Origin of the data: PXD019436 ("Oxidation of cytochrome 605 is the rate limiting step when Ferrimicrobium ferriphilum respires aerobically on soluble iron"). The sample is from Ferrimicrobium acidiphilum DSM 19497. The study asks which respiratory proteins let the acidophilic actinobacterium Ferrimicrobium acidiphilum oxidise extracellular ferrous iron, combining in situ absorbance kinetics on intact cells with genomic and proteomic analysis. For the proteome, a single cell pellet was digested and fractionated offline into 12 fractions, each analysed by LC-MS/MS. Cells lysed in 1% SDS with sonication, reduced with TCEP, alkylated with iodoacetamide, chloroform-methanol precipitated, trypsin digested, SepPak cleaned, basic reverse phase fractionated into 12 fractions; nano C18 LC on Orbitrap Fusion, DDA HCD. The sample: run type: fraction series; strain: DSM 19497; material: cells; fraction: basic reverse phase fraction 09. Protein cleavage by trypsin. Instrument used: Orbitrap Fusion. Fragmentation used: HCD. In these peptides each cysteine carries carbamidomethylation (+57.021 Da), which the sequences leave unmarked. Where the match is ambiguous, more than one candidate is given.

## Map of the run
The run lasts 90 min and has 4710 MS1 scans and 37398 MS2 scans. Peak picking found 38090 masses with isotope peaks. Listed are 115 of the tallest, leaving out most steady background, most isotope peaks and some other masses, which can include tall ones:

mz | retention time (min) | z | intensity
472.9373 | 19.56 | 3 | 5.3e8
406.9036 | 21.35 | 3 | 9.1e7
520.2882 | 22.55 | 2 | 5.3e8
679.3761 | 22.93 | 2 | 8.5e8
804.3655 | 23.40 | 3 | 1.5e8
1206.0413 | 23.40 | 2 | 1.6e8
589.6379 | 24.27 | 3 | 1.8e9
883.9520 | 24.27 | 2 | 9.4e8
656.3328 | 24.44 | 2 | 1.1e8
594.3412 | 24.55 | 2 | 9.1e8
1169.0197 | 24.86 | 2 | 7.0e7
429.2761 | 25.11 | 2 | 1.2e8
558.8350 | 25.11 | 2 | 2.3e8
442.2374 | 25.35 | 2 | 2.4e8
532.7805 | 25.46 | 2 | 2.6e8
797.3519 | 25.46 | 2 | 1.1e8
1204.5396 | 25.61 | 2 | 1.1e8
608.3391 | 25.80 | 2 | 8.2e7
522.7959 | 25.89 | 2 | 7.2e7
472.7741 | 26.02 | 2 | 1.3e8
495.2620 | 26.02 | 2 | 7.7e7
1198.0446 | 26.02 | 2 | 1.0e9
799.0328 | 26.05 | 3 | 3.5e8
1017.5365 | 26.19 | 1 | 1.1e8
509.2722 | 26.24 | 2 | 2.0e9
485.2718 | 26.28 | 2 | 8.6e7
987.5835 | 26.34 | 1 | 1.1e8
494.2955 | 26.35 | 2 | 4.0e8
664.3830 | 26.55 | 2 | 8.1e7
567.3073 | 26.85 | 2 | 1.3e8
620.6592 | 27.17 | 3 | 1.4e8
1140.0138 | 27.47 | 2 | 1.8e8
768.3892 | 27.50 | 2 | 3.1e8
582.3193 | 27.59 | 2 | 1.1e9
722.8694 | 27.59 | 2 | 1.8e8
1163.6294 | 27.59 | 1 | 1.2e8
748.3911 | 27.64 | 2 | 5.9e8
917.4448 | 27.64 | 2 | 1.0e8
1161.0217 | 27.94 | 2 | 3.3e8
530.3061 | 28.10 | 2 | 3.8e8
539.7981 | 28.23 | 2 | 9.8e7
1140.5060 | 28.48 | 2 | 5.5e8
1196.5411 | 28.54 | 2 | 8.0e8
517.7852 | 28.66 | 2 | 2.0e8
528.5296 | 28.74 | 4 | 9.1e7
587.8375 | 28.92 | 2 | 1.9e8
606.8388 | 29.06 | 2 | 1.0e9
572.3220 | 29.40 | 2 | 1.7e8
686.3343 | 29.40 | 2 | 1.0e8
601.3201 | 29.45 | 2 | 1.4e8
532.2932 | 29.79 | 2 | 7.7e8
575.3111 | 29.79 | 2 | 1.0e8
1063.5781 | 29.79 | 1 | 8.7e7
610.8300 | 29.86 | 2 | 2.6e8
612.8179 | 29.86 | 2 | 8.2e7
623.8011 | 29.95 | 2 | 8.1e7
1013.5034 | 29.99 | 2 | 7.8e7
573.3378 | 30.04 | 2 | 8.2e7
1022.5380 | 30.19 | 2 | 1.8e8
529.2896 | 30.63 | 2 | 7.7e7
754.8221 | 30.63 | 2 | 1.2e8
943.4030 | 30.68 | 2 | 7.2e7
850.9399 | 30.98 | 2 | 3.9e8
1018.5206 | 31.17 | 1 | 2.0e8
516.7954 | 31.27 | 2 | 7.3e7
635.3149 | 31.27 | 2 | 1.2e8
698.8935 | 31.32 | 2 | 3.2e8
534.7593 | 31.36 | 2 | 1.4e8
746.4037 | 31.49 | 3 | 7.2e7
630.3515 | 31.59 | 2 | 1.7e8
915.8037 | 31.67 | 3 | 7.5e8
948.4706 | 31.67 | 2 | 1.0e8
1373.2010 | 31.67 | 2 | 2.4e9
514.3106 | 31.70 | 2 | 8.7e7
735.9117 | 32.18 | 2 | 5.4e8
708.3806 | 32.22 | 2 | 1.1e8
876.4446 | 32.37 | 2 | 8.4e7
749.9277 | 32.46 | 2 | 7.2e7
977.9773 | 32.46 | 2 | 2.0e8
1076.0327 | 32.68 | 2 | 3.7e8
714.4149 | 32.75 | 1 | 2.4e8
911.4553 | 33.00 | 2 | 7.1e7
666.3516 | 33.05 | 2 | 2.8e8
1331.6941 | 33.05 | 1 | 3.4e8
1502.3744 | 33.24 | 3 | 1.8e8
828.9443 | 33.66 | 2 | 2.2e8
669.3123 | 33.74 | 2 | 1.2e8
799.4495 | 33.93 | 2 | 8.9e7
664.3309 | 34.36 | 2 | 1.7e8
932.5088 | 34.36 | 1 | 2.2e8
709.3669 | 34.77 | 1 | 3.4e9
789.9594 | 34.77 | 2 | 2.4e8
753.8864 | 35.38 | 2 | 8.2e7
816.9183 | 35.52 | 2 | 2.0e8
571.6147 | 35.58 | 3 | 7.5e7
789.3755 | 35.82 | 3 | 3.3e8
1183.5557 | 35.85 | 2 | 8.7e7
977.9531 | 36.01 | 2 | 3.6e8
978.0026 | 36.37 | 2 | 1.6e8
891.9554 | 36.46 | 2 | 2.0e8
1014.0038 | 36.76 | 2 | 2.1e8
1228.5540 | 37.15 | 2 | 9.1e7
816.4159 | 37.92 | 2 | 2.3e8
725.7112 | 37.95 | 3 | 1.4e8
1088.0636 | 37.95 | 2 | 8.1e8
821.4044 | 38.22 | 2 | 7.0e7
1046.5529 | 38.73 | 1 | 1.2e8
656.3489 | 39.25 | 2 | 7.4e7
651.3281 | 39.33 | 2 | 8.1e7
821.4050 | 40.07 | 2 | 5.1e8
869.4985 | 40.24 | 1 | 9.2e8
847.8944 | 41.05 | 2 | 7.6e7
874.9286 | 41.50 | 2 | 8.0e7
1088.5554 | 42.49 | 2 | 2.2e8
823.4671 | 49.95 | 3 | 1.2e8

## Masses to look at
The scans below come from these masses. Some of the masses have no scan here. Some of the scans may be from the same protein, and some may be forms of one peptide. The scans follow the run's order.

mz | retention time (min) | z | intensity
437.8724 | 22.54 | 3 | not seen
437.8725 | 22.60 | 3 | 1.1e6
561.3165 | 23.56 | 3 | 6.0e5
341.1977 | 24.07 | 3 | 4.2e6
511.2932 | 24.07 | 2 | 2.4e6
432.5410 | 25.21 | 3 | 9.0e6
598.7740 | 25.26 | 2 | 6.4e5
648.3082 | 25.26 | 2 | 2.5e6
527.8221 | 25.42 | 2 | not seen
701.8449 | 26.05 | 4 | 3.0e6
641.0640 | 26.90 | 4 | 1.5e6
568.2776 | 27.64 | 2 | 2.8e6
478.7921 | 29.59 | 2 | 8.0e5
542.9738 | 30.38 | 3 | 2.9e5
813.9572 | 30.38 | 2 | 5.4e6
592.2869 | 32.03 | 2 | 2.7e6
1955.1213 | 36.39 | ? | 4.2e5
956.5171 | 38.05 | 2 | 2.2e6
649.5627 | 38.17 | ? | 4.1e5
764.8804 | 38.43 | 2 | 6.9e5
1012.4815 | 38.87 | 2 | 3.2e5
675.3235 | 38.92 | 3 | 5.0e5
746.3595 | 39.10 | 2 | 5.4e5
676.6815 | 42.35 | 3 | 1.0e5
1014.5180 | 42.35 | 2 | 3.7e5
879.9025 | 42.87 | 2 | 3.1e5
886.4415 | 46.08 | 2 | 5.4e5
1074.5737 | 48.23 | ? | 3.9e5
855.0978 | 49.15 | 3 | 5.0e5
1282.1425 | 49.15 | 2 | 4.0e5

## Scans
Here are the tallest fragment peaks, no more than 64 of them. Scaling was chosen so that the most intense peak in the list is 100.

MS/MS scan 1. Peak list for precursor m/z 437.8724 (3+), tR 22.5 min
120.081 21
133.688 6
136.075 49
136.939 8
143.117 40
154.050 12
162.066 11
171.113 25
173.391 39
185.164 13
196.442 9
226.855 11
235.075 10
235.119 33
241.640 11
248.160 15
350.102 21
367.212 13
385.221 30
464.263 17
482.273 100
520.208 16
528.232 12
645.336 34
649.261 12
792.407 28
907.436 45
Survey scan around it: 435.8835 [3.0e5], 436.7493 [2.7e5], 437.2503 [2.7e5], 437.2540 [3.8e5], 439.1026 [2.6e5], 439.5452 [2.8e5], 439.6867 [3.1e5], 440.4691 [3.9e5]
Peaks accounted for: 248.16 is y2 | 385.22 is y3 | 482.27 is y4 | 241.64 is y4²⁺ | 645.34 is y5 | 792.41 is y6 | 907.44 is y7 | 171.11 is b2 | 520.21 is b5 | 367.21 is y3-H2O | 464.26 is y4-H2O | 649.26 is b6-H2O | 143.12 is a2 | 235.08 is internal-SM(+15.99) | 235.12 is internal-PH | 350.10 is internal-SM(+15.99)D | 120.08 is imm F | 136.08 is imm Y
Candidate peptides:
* VASM(+15.99)DFYPHTK [firm, 99%]
Source protein: Lipoprotein (FEAC_10140, A0A0D8FVK3)

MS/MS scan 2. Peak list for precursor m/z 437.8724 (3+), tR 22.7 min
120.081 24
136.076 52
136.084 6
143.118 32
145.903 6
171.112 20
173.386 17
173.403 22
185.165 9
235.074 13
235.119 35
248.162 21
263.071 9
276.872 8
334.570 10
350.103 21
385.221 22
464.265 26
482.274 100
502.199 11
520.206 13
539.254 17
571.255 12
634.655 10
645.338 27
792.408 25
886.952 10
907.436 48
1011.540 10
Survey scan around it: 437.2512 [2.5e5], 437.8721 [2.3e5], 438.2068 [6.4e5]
Same precursor as scan 1 and at about the same time. The peaks in common include scan 1's b2, b5, y2, y3, y4, y5, y6 and y7.
Peaks accounted for: 248.16 is y2 | 385.22 is y3 | 482.27 is y4 | 645.34 is y5 | 792.41 is y6 | 907.44 is y7 | 571.26 is y9²⁺ | 171.11 is b2 | 520.21 is b5 | 464.27 is y4-H2O | 539.25 is y9-CH4SO²⁺ | 502.20 is b5-H2O | 143.12 is a2 | 235.07 is internal-SM(+15.99) | 235.12 is internal-PH | 263.07 is internal-M(+15.99)D | 350.10 is internal-SM(+15.99)D | 120.08 is imm F | 136.08 is imm Y
Candidate peptides:
* VASM(+15.99)DFYPHTK [firm, 99%]
Source protein: Lipoprotein (FEAC_10140, A0A0D8FVK3)

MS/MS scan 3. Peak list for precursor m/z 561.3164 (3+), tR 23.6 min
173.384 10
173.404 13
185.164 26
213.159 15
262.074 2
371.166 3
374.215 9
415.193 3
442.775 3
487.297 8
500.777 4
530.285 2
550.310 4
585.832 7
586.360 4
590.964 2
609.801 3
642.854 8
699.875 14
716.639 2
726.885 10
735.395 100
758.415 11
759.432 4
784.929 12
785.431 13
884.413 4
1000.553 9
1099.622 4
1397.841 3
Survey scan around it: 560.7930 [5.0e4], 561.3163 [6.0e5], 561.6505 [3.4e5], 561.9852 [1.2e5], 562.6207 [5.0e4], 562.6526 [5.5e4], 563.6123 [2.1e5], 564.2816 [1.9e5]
Peaks accounted for: 374.22 is y4 | 487.30 is y5 | 758.42 is y8 | 1000.55 is y10 | 500.78 is y10²⁺ | 1099.62 is y11 | 550.31 is y11²⁺ | 585.83 is y12²⁺ | 642.85 is y13²⁺ | 699.88 is y14²⁺ | 735.40 is y15²⁺ | 784.93 is y16²⁺ | 213.16 is b2 | 726.89 is y15-NH3²⁺ | 185.16 is a2 | 371.17 is internal-ANNA | 415.19 is internal-NKGD | 785.43 is y16²⁺ isotope
Candidate peptides:
* LVANNAVNKGDVLGAAR [firm, 99%]
Source protein: Cyclic pyranopterin monophosphate synthase (moaC, A0A0D8FXC7)

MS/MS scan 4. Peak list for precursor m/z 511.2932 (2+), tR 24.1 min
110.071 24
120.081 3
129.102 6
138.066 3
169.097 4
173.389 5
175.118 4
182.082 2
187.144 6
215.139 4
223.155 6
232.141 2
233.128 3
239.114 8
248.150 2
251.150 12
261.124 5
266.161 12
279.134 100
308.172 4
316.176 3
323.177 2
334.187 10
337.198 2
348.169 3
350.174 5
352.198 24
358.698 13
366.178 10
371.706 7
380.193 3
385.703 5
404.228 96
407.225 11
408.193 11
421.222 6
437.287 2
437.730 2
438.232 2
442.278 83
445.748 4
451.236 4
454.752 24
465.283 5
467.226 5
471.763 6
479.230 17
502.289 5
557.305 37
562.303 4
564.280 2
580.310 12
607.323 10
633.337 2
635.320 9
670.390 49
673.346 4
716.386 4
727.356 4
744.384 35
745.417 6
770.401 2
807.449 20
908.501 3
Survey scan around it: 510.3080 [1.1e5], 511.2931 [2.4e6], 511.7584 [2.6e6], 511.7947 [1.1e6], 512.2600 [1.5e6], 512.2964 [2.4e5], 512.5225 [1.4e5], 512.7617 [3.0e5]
Peaks accounted for: 175.12 is y1 | 232.14 is y2 | 442.28 is y4 | 557.31 is y5 | 670.39 is y6 | 807.45 is y7 | 404.23 is y7²⁺ | 908.50 is y8 | 454.75 is y8²⁺ | 215.14 is b2 | 352.20 is b3 | 465.28 is b4 | 580.31 is b5 | 445.75 is y8-H2O²⁺ | 334.19 is b3-H2O | 562.30 is b5-H2O | 187.14 is a2 | 437.29 is a4 | 502.29 is precursor-H2O²⁺ | 223.16 is internal-HL-CO | 239.11 is internal-TH | 251.15 is internal-HL | 366.18 is internal-HLD | 467.23 is internal-THLD | 110.07 is imm H
Candidate peptides:
* LTHLDPLGR [firm, 99%]
Source protein: Cyclic pyranopterin monophosphate synthase (moaC, A0A0D8FXC7)

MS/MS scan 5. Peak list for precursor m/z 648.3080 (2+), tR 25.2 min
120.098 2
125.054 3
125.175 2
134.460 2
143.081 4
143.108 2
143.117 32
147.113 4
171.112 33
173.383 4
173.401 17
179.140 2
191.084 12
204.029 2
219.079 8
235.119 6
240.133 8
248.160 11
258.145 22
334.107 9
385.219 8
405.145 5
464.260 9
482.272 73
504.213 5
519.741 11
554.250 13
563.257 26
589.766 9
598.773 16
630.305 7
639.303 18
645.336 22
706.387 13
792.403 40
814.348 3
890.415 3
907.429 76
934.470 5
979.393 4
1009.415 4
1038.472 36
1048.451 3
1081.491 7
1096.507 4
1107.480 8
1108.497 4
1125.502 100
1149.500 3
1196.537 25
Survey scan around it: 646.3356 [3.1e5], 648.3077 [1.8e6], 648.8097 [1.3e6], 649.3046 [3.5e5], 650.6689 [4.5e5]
Relative to scan 1, the neutral mass is about 15.99 Da lighter. Shared peaks include that scan's b2, y2, y3, y4, y5, y6 and y7. Shifted by that mass: scan 1's b5 to 504.21.
Peaks accounted for: 147.11 is y1 | 248.16 is y2 | 385.22 is y3 | 482.27 is y4 | 645.34 is y5 | 792.40 is y6 | 907.43 is y7 | 1038.47 is y8 | 519.74 is y8²⁺ | 1125.50 is y9 | 563.26 is y9²⁺ | 1196.54 is y10 | 598.77 is y10²⁺ | 171.11 is b2 | 258.15 is b3 | 504.21 is b5 | 814.35 is b7 | 1048.45 is b9 | 1149.50 is b10 | 464.26 is y4-H2O | 1107.48 is y9-H2O | 554.25 is y9-H2O²⁺ | 589.77 is y10-H2O²⁺ | 240.13 is b3-H2O | 143.12 is a2 | 639.30 is precursor-H2O²⁺ | 191.08 is internal-SM-CO | 219.08 is internal-SM | 235.12 is internal-PH | 334.11 is internal-SMD | 405.15 is internal-ASMD
Candidate peptides:
* VASMDFYPHTK [firm, 99%]
Source protein: Lipoprotein (FEAC_10140, A0A0D8FVK3)

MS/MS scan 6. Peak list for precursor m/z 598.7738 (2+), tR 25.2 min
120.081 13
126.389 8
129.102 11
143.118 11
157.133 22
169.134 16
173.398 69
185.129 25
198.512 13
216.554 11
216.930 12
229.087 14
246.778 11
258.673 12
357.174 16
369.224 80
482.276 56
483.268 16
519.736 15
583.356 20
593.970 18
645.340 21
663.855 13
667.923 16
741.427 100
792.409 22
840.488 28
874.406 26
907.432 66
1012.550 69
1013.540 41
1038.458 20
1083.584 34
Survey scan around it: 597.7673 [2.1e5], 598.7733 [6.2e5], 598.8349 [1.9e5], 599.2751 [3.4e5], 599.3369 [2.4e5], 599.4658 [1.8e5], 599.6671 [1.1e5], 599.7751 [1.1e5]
Against scan 5, the neutral mass is about 99.07 Da lighter. The two peak together, so the shorter may have broken off the longer in the ion source. The peaks in common include that scan's y4, y5, y6, y7, y8 and y8²⁺.
Peaks accounted for: 482.28 is y4 | 645.34 is y5 | 792.41 is y6 | 907.43 is y7 | 1038.46 is y8 | 519.74 is y8²⁺ | 129.10 is y1-H2O | 120.08 is imm F
Candidate peptides:
* ASMDFYPHTK [firm, 99%]
Source protein: Lipoprotein (FEAC_10140, A0A0D8FVK3)

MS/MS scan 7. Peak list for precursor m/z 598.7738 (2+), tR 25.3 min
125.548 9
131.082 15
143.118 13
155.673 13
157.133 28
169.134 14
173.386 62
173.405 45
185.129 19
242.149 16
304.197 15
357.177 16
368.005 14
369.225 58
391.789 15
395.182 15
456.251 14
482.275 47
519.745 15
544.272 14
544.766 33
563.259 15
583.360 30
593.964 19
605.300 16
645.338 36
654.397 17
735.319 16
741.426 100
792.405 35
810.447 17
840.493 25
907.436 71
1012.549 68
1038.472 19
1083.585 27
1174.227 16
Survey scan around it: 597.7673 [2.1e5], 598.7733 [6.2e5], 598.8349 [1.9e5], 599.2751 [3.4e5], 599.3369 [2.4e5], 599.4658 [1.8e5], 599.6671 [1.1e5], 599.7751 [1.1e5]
The same precursor as scan 6 and at about the same time. Shared peaks include that scan's y4, y5, y6, y7, y8 and y8²⁺.
Peaks accounted for: 482.28 is y4 | 645.34 is y5 | 792.41 is y6 | 907.44 is y7 | 1038.47 is y8 | 519.75 is y8²⁺ | 563.26 is y9²⁺ | 131.08 is a2
Candidate peptides:
* ASMDFYPHTK [firm, 99%]
Source protein: Lipoprotein (FEAC_10140, A0A0D8FVK3)

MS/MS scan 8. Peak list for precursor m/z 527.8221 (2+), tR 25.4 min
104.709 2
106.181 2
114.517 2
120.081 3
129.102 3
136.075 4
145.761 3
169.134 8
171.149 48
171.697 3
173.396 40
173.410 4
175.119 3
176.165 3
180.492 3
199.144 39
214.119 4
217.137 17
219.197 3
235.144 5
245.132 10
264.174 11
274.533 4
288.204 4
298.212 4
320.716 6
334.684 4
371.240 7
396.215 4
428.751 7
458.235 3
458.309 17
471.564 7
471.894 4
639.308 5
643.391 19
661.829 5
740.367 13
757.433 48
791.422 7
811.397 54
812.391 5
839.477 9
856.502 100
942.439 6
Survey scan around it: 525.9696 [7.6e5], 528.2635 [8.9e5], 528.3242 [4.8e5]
Peaks accounted for: 175.12 is y1 | 288.20 is y2 | 458.31 is y4 | 643.39 is y6 | 757.43 is y7 | 856.50 is y8 | 428.75 is y8²⁺ | 199.14 is b2 | 298.21 is b3 | 839.48 is y8-NH3 | 171.15 is a2 | 214.12 is internal-VN
Candidate peptides:
* VVVNNAGILR [firm, 99%]
Source protein: Putative short-chain type dehydrogenase/reductase (FEAC_14920, A0A0D8FTW6)

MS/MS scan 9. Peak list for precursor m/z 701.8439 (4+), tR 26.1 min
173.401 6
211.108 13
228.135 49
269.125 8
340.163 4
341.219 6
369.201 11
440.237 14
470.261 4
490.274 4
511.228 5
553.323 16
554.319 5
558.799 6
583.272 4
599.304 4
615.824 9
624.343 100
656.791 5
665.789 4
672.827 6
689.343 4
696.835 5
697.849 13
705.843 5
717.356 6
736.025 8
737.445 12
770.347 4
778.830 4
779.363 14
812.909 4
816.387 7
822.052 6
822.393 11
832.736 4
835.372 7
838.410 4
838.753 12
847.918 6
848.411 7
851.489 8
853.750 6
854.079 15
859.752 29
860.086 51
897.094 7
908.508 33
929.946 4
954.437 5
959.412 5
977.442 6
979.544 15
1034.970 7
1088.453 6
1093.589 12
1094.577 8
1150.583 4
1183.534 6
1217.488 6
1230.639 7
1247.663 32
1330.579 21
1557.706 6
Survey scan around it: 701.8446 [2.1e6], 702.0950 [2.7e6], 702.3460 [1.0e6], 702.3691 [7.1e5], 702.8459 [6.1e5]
Peaks accounted for: 369.20 is y3 | 440.24 is y4 | 553.32 is y5 | 737.45 is y7 | 851.49 is y8 | 908.51 is y9 | 979.54 is y10 | 490.27 is y10²⁺ | 1093.59 is y11 | 1247.66 is y13 | 624.34 is y13²⁺ | 697.85 is y14²⁺ | 847.92 is y18²⁺ | 736.03 is y23³⁺ | 822.05 is y25³⁺ | 859.75 is y26³⁺ | 228.14 is b2 | 341.22 is b3 | 470.26 is b4 | 599.30 is b5 | 705.84 is b14²⁺ | 1557.71 is b15 | 779.36 is b15²⁺ | 977.44 is b20²⁺ | 1230.64 is y13-NH3 | 615.82 is y13-NH3²⁺ | 689.34 is y14-NH3²⁺ | 211.11 is b2-NH3 | 696.84 is b14-H2O²⁺ | 770.35 is b15-H2O²⁺ | 269.13 is internal-PGN | 340.16 is internal-PGNA | 511.23 is internal-PGNAGN | 822.39 is y25³⁺ isotope | 860.09 is y26³⁺ isotope
Candidate peptides:
* VQLEEGPGHYAGTAM(+15.99)PGNAGNIALAGHR [firm, 99%]
Source protein: Sortase family protein (FEAC_29100, A0A0D8FPY8)

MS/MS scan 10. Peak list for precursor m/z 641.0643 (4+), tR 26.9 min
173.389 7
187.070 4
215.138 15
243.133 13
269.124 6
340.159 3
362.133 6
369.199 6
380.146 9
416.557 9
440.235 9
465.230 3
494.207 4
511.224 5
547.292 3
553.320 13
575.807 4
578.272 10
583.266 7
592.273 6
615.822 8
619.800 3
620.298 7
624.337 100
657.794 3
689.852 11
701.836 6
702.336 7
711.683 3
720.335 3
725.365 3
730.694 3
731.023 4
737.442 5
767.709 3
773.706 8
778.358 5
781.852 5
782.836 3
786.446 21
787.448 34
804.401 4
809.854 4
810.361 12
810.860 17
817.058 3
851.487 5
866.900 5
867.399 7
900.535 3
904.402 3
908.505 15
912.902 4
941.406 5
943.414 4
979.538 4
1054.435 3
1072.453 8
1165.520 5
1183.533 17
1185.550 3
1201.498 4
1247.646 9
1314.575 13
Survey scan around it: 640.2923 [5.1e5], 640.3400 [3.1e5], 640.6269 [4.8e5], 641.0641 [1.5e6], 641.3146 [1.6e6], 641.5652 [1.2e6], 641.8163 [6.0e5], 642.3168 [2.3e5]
Compared with scan 9, the neutral mass is about 243.12 Da lighter. Recurring here: scan 9's y4, y5, y7, y8, y9, y10, y13 and y13²⁺. Shifted by that mass, divided by the ion's charge: scan 9's b15 to 1314.58 (b13 here), b15²⁺ to 657.79 (b13²⁺ here).
Peaks accounted for: 369.20 is y3 | 440.24 is y4 | 553.32 is y5 | 737.44 is y7 | 851.49 is y8 | 908.51 is y9 | 979.54 is y10 | 547.29 is y11²⁺ | 575.81 is y12²⁺ | 1247.65 is y13 | 624.34 is y13²⁺ | 416.56 is y13³⁺ | 689.85 is y14²⁺ | 725.37 is y15²⁺ | 804.40 is y17²⁺ | 711.68 is y22³⁺ | 730.69 is y23³⁺ | 773.71 is y24³⁺ | 243.13 is b2 | 583.27 is b6 | 720.34 is b7 | 1183.53 is b12 | 592.27 is b12²⁺ | 1314.58 is b13 | 657.79 is b13²⁺ | 912.90 is b19²⁺ | 615.82 is y13-NH3²⁺ | 1165.52 is b12-H2O | 782.84 is b16-H2O²⁺ | 1185.55 is b25-NH3²⁺ | 215.14 is a2 | 187.07 is internal-EG | 269.12 is internal-PGN | 340.16 is internal-PGNA | 511.22 is internal-PGNAGN | 731.02 is y23³⁺ isotope
Candidate peptides:
* LEEGPGHYAGTAMPGNAGNIALAGHR [firm, 99%]
Source protein: Sortase family protein (FEAC_29100, A0A0D8FPY8)

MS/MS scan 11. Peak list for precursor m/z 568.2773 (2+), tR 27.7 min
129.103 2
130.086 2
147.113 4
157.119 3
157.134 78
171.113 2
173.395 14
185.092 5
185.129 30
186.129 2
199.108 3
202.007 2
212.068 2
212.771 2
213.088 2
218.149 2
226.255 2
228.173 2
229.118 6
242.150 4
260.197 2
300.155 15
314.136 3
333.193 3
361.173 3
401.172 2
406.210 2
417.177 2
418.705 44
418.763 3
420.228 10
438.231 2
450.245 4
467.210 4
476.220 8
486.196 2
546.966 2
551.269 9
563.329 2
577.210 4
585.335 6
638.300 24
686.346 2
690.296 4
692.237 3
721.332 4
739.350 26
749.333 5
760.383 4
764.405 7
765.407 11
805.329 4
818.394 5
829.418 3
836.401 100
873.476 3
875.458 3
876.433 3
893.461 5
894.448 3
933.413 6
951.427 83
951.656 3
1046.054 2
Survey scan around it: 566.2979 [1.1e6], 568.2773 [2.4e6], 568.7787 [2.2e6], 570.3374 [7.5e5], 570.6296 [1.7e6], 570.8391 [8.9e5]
Peaks accounted for: 147.11 is y1 | 260.20 is y2 | 420.23 is y3 | 551.27 is y4 | 638.30 is y5 | 739.35 is y6 | 836.40 is y7 | 418.71 is y7²⁺ | 951.43 is y8 | 476.22 is y8²⁺ | 185.13 is b2 | 300.16 is b3 | 129.10 is y1-H2O | 130.09 is y1-NH3 | 721.33 is y6-H2O | 361.17 is y6-H2O²⁺ | 818.39 is y7-H2O | 933.41 is y8-H2O | 467.21 is y8-H2O²⁺ | 157.13 is a2 | 171.11 is internal-PT-CO | 185.09 is internal-DP-CO | 199.11 is internal-PT | 213.09 is internal-DP | 229.12 is internal-ID | 314.14 is internal-DPT | 417.18 is internal-PTSM | 577.21 is internal-PTSMC | 690.30 is internal-PTSMCL
Candidate peptides:
* AIDPTSMCLK [firm, 99%]
Source protein: Electron transfer flavoprotein subunit beta (etfB2, A0A0D8FTU7)

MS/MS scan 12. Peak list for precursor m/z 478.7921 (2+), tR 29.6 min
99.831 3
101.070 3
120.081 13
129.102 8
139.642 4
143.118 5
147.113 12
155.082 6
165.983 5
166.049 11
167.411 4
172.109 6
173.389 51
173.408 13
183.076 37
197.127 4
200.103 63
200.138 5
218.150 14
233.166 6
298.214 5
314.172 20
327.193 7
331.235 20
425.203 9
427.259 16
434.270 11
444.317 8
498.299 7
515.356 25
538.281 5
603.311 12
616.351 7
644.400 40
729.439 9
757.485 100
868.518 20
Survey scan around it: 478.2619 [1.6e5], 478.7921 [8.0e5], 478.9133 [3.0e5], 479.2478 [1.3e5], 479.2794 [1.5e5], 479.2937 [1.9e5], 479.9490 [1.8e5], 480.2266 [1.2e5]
Peaks accounted for: 147.11 is y1 | 218.15 is y2 | 331.24 is y3 | 444.32 is y4 | 515.36 is y5 | 644.40 is y6 | 757.49 is y7 | 200.10 is b2 | 129.10 is y1-H2O | 200.14 is y2-H2O | 868.52 is y8-NH3 | 434.27 is y8-H2O²⁺ | 183.08 is b2-NH3 | 425.20 is b4-NH3 | 172.11 is a2 | 298.21 is internal-ALL | 314.17 is internal-LEA | 427.26 is internal-LEAL | 101.07 is imm Q
Candidate peptides:
* AQLEALLAK [firm, 99%]
Source protein: Fe/S biogenesis protein NfuA (nfuA2, A0A0D8FQ83)

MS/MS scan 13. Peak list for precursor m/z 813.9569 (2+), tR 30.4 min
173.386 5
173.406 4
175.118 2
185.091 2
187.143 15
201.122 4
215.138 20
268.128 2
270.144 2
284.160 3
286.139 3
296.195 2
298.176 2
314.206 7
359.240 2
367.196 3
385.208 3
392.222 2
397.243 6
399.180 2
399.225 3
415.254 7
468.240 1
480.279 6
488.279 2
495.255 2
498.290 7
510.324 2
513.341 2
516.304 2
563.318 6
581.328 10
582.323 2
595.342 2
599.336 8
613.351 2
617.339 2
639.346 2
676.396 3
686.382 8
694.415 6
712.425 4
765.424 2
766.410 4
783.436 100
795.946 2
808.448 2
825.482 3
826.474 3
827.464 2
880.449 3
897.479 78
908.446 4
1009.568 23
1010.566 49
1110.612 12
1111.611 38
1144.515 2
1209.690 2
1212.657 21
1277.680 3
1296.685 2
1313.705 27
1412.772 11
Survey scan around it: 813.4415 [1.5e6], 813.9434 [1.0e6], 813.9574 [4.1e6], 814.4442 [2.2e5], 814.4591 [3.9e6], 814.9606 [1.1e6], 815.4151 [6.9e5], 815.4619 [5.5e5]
Peaks accounted for: 175.12 is y1 | 359.24 is y3 | 488.28 is y4 | 686.38 is y6 | 783.44 is y7 | 392.22 is y7²⁺ | 897.48 is y8 | 1010.57 is y9 | 1111.61 is y10 | 1212.66 is y11 | 1313.71 is y12 | 1412.77 is y13 | 215.14 is b2 | 314.21 is b3 | 415.25 is b4 | 516.30 is b5 | 765.42 is y7-H2O | 766.41 is y7-NH3 | 880.45 is y8-NH3 | 1296.69 is y12-NH3 | 296.20 is b3-H2O | 397.24 is b4-H2O | 498.29 is b5-H2O | 599.34 is b6-H2O | 712.43 is b7-H2O | 187.14 is a2 | 201.12 is internal-VT
Candidate peptides:
* TIVTTTINPPTEAIR [firm, 99%]
Source protein: Uncharacterized protein (FEAC_13880, A0A0D8FUV0)

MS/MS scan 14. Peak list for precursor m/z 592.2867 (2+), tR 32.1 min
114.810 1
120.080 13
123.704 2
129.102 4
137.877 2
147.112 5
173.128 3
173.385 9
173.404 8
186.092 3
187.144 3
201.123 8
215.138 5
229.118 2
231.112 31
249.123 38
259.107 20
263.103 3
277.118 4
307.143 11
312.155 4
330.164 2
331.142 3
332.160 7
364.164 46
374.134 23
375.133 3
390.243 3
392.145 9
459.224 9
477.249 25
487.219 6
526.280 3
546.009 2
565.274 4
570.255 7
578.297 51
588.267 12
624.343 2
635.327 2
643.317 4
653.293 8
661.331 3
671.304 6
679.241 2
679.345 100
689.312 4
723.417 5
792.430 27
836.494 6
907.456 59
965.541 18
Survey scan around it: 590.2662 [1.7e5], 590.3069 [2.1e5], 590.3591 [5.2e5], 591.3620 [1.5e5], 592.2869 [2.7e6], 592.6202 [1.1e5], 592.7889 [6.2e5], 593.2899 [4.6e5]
Peaks accounted for: 147.11 is y1 | 307.14 is y2 | 364.16 is y3 | 477.25 is y4 | 578.30 is y5 | 679.35 is y6 | 792.43 is y7 | 907.46 is y8 | 277.12 is b2 | 392.15 is b3 | 129.10 is y1-H2O | 661.33 is y6-H2O | 259.11 is b2-H2O | 374.13 is b3-H2O | 487.22 is b4-H2O | 588.27 is b5-H2O | 689.31 is b6-H2O | 249.12 is a2 | 187.14 is internal-LT-CO | 201.12 is internal-DL-CO | 215.14 is internal-LT | 229.12 is internal-DL | 263.10 is internal-FD | 312.16 is internal-DLT-H2O | 330.16 is internal-DLT | 331.14 is internal-IGC | 120.08 is imm F
Candidate peptides:
* EFDLTTIGCK [firm, 99%]
Source protein: TIGR04255 family protein (FEAC_15140, A0A0D8FWV6)

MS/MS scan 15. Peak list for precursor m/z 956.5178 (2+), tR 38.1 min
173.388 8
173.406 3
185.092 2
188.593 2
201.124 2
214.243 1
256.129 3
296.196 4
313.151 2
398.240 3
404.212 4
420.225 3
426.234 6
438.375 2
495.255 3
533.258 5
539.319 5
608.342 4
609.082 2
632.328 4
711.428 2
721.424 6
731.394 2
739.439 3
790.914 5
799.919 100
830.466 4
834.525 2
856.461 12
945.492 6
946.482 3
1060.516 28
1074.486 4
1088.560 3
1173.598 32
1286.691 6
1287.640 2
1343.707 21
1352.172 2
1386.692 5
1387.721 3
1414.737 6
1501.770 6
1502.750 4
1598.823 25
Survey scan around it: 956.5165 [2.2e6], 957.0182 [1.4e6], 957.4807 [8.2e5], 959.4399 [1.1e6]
Peaks accounted for: 404.21 is y4 | 533.26 is y5 | 632.33 is y6 | 731.39 is y7 | 830.47 is y8 | 945.49 is y9 | 1060.52 is y10 | 1173.60 is y11 | 1286.69 is y12 | 1343.71 is y13 | 1414.74 is y14 | 1501.77 is y15 | 1598.82 is y16 | 799.92 is y16²⁺ | 856.46 is y17²⁺ | 201.12 is b2 | 739.44 is b8 | 790.91 is y16-H2O²⁺ | 296.20 is b3-H2O | 608.34 is b7-H2O | 721.42 is b8-H2O | 834.53 is b9-H2O | 185.09 is internal-PS | 256.13 is internal-PSA | 313.15 is internal-PSAG | 426.23 is internal-PSAGI | 539.32 is internal-PSAGIL
Candidate peptides:
* LSIPSAGILN(+0.98)DVVVEGAQ(+0.98)K [firm, 98%]
Source protein: Sortase family protein (FEAC_29100, A0A0D8FPY8)

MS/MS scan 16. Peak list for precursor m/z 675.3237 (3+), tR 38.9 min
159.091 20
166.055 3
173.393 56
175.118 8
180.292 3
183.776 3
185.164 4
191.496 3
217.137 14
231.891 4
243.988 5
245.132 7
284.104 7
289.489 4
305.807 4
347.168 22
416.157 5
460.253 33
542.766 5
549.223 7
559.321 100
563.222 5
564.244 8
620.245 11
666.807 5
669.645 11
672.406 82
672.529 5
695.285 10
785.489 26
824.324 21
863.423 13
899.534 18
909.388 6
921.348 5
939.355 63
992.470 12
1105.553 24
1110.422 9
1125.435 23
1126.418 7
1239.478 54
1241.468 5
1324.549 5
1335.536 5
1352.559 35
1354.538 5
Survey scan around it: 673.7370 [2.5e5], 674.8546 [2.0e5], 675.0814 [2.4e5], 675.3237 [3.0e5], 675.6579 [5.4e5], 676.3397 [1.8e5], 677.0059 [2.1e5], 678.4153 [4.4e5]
Peaks accounted for: 175.12 is y1 | 347.17 is y3 | 460.25 is y4 | 559.32 is y5 | 672.41 is y6 | 785.49 is y7 | 899.53 is y8 | 564.24 is b4 | 695.29 is b5 | 824.32 is b6 | 939.36 is b7 | 1125.44 is b8 | 563.22 is b8²⁺ | 1239.48 is b9 | 620.25 is b9²⁺ | 1352.56 is b10 | 921.35 is b7-H2O | 1335.54 is b10-NH3 | 669.65 is precursor-NH3³⁺ | 416.16 is internal-DWN | 159.09 is imm W
Candidate peptides:
* RYDEMEDWNLIVIGDR [firm, 99%]
Source protein: Uncharacterized protein (FEAC_13880, A0A0D8FUV0)

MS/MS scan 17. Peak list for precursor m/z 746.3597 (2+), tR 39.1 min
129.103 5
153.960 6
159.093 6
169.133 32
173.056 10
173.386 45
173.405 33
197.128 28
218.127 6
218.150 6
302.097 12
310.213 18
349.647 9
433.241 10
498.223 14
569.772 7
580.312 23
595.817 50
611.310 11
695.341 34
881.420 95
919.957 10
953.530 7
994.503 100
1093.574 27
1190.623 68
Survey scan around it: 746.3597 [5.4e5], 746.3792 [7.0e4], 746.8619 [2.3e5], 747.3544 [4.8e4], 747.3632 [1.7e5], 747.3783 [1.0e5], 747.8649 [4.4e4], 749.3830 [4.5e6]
Peaks accounted for: 218.15 is y2 | 433.24 is y5 | 580.31 is y6 | 695.34 is y7 | 881.42 is y8 | 994.50 is y9 | 1093.57 is y10 | 1190.62 is y11 | 595.82 is y11²⁺ | 173.06 is b2 | 302.10 is b3 | 498.22 is b5 | 611.31 is b6 | 129.10 is y1-H2O | 169.13 is internal-PV-CO | 197.13 is internal-PV | 310.21 is internal-PVL | 159.09 is imm W
Candidate peptides:
* DGEPVLWDFGSAAK [firm, 99%]
Source protein: Putative peptidase (FEAC_09800, A0A0D8FVF7)

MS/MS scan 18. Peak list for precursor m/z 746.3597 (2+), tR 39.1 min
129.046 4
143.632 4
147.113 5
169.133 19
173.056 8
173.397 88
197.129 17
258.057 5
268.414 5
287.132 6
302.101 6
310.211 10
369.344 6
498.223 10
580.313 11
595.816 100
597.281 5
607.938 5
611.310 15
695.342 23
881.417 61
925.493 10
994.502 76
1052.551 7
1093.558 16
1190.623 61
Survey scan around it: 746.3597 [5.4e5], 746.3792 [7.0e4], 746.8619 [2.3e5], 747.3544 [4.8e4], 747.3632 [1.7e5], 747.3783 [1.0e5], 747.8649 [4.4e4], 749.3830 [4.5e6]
Same precursor as scan 17 and at about the same time. The peaks in common include that scan's b6, y6, y7, y8, y9, y10, y11 and y11²⁺.
Peaks accounted for: 147.11 is y1 | 580.31 is y6 | 695.34 is y7 | 881.42 is y8 | 994.50 is y9 | 1093.56 is y10 | 1190.62 is y11 | 595.82 is y11²⁺ | 173.06 is b2 | 302.10 is b3 | 498.22 is b5 | 611.31 is b6 | 169.13 is internal-PV-CO | 197.13 is internal-PV
Candidate peptides:
* DGEPVLWDFGSAAK [firm, 99%]
Source protein: Putative peptidase (FEAC_09800, A0A0D8FVF7)

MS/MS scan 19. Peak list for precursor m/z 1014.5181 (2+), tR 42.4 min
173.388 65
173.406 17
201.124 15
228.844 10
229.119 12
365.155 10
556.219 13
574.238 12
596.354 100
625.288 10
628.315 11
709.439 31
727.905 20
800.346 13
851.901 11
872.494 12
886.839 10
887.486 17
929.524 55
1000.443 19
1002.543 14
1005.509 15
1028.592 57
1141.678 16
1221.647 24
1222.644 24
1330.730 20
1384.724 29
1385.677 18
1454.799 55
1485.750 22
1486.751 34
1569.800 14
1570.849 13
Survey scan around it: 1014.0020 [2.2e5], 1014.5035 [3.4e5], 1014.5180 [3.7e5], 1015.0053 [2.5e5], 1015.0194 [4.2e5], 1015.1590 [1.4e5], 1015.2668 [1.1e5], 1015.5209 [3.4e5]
Peaks accounted for: 596.35 is y6 | 709.44 is y7 | 872.49 is y8 | 929.52 is y9 | 1028.59 is y10 | 1141.68 is y11 | 1454.80 is y14 | 727.91 is y14²⁺ | 229.12 is b2 | 574.24 is b5 | 1000.44 is b9 | 201.12 is a2 | 1005.51 is precursor-H2O²⁺
Candidate peptides:
* DLQ(+0.98)TDPESIVGYLPGPAVR [good, 95%]
Source protein: Uncharacterized protein (FEAC_13880, A0A0D8FUV0)

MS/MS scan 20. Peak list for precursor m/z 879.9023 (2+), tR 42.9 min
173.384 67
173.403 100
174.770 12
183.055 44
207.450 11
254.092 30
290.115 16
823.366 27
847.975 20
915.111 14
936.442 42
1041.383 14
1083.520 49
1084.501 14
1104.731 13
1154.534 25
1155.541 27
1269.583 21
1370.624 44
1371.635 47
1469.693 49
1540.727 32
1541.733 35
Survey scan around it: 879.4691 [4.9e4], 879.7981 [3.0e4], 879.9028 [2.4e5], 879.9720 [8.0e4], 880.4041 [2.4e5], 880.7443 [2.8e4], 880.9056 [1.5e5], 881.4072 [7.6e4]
Peaks accounted for: 1083.52 is y9 | 1154.53 is y10 | 1269.58 is y11 | 1370.62 is y12 | 1469.69 is y13 | 1540.73 is y14 | 290.12 is b2 | 823.37 is b7 | 936.44 is b8 | 1155.54 is y10 isotope | 1371.64 is y12 isotope | 1541.73 is y14 isotope
Candidate peptides:
* W(+31.99)AVTDAFLDEFGAER [good, 90%]
Source protein: TIGR04255 family protein (FEAC_15140, A0A0D8FWV6)

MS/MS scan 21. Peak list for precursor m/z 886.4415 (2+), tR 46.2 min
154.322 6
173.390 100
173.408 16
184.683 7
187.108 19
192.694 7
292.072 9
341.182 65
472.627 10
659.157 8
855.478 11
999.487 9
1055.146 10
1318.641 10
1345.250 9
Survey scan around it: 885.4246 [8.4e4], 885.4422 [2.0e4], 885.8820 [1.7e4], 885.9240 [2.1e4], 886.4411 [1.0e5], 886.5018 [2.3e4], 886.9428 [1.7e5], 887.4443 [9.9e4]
Peaks accounted for: 187.11 is y2 | 341.18 is y4 | 1318.64 is b12
Candidate peptides:
* DLQTDPESIVGYLPGPA [tentative, 60%]
* none of these [tentative, 40%]
Source protein: Uncharacterized protein (FEAC_13880, A0A0D8FUV0), if the peptide is right

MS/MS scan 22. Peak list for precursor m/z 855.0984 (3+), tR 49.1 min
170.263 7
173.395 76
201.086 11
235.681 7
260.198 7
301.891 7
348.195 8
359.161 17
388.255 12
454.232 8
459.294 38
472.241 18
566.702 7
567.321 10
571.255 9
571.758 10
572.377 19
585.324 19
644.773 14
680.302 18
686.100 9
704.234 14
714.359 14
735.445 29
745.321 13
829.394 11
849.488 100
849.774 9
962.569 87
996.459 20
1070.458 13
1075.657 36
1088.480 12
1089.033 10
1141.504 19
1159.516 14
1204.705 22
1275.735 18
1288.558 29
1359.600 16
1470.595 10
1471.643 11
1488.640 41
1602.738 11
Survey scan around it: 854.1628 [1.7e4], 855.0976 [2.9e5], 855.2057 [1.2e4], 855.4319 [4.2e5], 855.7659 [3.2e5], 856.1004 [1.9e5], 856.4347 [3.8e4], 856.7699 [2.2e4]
Peaks accounted for: 260.20 is y2 | 388.26 is y3 | 459.29 is y4 | 572.38 is y5 | 735.45 is y6 | 849.49 is y7 | 962.57 is y8 | 1075.66 is y9 | 1204.71 is y10 | 1275.74 is y11 | 359.16 is b4 | 472.24 is b5 | 585.32 is b6 | 714.36 is b7 | 829.39 is b8 | 1088.48 is b11 | 1159.52 is b12 | 1288.56 is b13 | 1359.60 is b14 | 1488.64 is b15 | 454.23 is b5-H2O | 567.32 is b6-H2O | 1070.46 is b11-H2O | 1141.50 is b12-H2O | 201.09 is internal-AE | 348.20 is internal-YLA
Candidate peptides:
* TAGQ(+0.98)IIEDDGSAEAEIINYLAQIK [good, 95%]
Source protein: Electron transfer flavoprotein subunit beta (etfB2, A0A0D8FTU7)

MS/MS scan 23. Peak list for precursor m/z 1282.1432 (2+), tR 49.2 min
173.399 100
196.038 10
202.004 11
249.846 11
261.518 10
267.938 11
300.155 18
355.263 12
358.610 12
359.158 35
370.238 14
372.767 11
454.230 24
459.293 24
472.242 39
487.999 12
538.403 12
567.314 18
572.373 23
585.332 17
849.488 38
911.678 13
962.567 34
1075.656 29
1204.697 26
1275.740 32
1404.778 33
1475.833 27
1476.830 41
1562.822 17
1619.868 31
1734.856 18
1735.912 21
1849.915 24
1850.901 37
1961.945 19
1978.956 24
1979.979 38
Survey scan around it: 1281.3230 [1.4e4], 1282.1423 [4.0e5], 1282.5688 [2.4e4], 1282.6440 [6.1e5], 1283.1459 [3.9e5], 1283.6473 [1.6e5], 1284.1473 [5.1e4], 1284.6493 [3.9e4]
The same neutral mass as scan 22, at another charge and at about the same time. Shared peaks include that scan's b6, y4, y5, y7, y8, y9, y10 and y11.
Peaks accounted for: 459.29 is y4 | 572.37 is y5 | 849.49 is y7 | 962.57 is y8 | 1075.66 is y9 | 1204.70 is y10 | 1275.74 is y11 | 1404.78 is y12 | 1475.83 is y13 | 1562.82 is y14 | 1619.87 is y15 | 1849.92 is y17 | 1978.96 is y18 | 359.16 is b4 | 472.24 is b5 | 585.33 is b6 | 1961.95 is y18-NH3 | 454.23 is b5-H2O | 567.31 is b6-H2O | 300.16 is internal-GQ(+0.98)I | 1476.83 is y13 isotope
Candidate peptides:
* TAGQ(+0.98)IIEDDGSAEAEIINYLAQIK [good, 95%]
Source protein: Electron transfer flavoprotein subunit beta (etfB2, A0A0D8FTU7)

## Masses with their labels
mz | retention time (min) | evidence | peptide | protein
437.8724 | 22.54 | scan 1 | VASM(+15.99)DFYPHTK | Lipoprotein (A0A0D8FVK3)
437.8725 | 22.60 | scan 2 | VASM(+15.99)DFYPHTK | Lipoprotein (A0A0D8FVK3)
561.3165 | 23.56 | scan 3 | LVANNAVNKGDVLGAAR | moaC
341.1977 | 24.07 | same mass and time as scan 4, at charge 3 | LTHLDPLGR | moaC
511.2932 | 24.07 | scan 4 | LTHLDPLGR | moaC
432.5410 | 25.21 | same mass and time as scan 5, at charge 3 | VASMDFYPHTK | Lipoprotein (A0A0D8FVK3)
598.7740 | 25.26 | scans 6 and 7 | ASMDFYPHTK | Lipoprotein (A0A0D8FVK3)
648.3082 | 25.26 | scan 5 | VASMDFYPHTK | Lipoprotein (A0A0D8FVK3)
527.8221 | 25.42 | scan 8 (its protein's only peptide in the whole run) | VVVNNAGILR | Putative short-chain type dehydrogenase/reductase (A0A0D8FTW6) (rests on one peptide)
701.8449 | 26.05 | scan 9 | VQLEEGPGHYAGTAM(+15.99)PGNAGNIALAGHR | Sortase family protein (A0A0D8FPY8)
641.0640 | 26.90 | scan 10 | LEEGPGHYAGTAMPGNAGNIALAGHR | Sortase family protein (A0A0D8FPY8)
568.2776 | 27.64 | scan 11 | AIDPTSMCLK | etfB2
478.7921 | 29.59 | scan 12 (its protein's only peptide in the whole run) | AQLEALLAK | nfuA2 (rests on one peptide)
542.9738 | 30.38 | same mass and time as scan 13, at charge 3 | TIVTTTINPPTEAIR | Uncharacterized protein (A0A0D8FUV0)
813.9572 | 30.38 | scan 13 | TIVTTTINPPTEAIR | Uncharacterized protein (A0A0D8FUV0)
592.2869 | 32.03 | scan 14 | EFDLTTIGCK | TIGR04255 family protein (A0A0D8FWV6)
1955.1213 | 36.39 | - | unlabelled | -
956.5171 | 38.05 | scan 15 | LSIPSAGILN(+0.98)DVVVEGAQ(+0.98)K | Sortase family protein (A0A0D8FPY8)
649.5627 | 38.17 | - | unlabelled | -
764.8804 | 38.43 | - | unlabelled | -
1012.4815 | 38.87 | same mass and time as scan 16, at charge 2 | RYDEMEDWNLIVIGDR | Uncharacterized protein (A0A0D8FUV0)
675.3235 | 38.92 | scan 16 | RYDEMEDWNLIVIGDR | Uncharacterized protein (A0A0D8FUV0)
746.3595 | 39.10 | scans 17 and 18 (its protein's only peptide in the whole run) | DGEPVLWDFGSAAK | Putative peptidase (A0A0D8FVF7) (rests on one peptide)
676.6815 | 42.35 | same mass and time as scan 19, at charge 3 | DLQ(+0.98)TDPESIVGYLPGPAVR | Uncharacterized protein (A0A0D8FUV0)
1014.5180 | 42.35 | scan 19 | DLQ(+0.98)TDPESIVGYLPGPAVR | Uncharacterized protein (A0A0D8FUV0)
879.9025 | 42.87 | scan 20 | W(+31.99)AVTDAFLDEFGAER | TIGR04255 family protein (A0A0D8FWV6)
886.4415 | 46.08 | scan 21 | DLQTDPESIVGYLPGPA (uncertain) | Uncharacterized protein (A0A0D8FUV0), if the peptide is right
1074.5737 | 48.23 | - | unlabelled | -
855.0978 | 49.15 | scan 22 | TAGQ(+0.98)IIEDDGSAEAEIINYLAQIK | etfB2
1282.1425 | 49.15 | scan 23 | TAGQ(+0.98)IIEDDGSAEAEIINYLAQIK | etfB2

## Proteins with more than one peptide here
- Scans 1, 2, 5, 6 and 7: 2 peptides of Lipoprotein (FEAC_10140, A0A0D8FVK3). These scans cover residues 89-99 of its 136 residues.
- Scans 3 and 4: 2 peptides of Cyclic pyranopterin monophosphate synthase (moaC, A0A0D8FXC7). These scans cover residues 6-14 and 45-61 of its 161 residues.
- Scans 9, 10 and 15: 3 peptides of Sortase family protein (FEAC_29100, A0A0D8FPY8). These scans cover residues 72-118 of its 284 residues.
- Scans 11, 22 and 23: 2 peptides of Electron transfer flavoprotein subunit beta (etfB2, A0A0D8FTU7). These scans cover residues 18-27 and 228-251 of its 253 residues.
- Scans 13, 16 and 19: 3 peptides of Uncharacterized protein (FEAC_13880, A0A0D8FUV0). These scans cover residues 3-33 and 275-293 of its 305 residues. Scan 21 may belong here too.
- Scans 14 and 20: 2 peptides of TIGR04255 family protein (FEAC_15140, A0A0D8FWV6). These scans cover residues 263-272 and 286-300 of its 300 residues.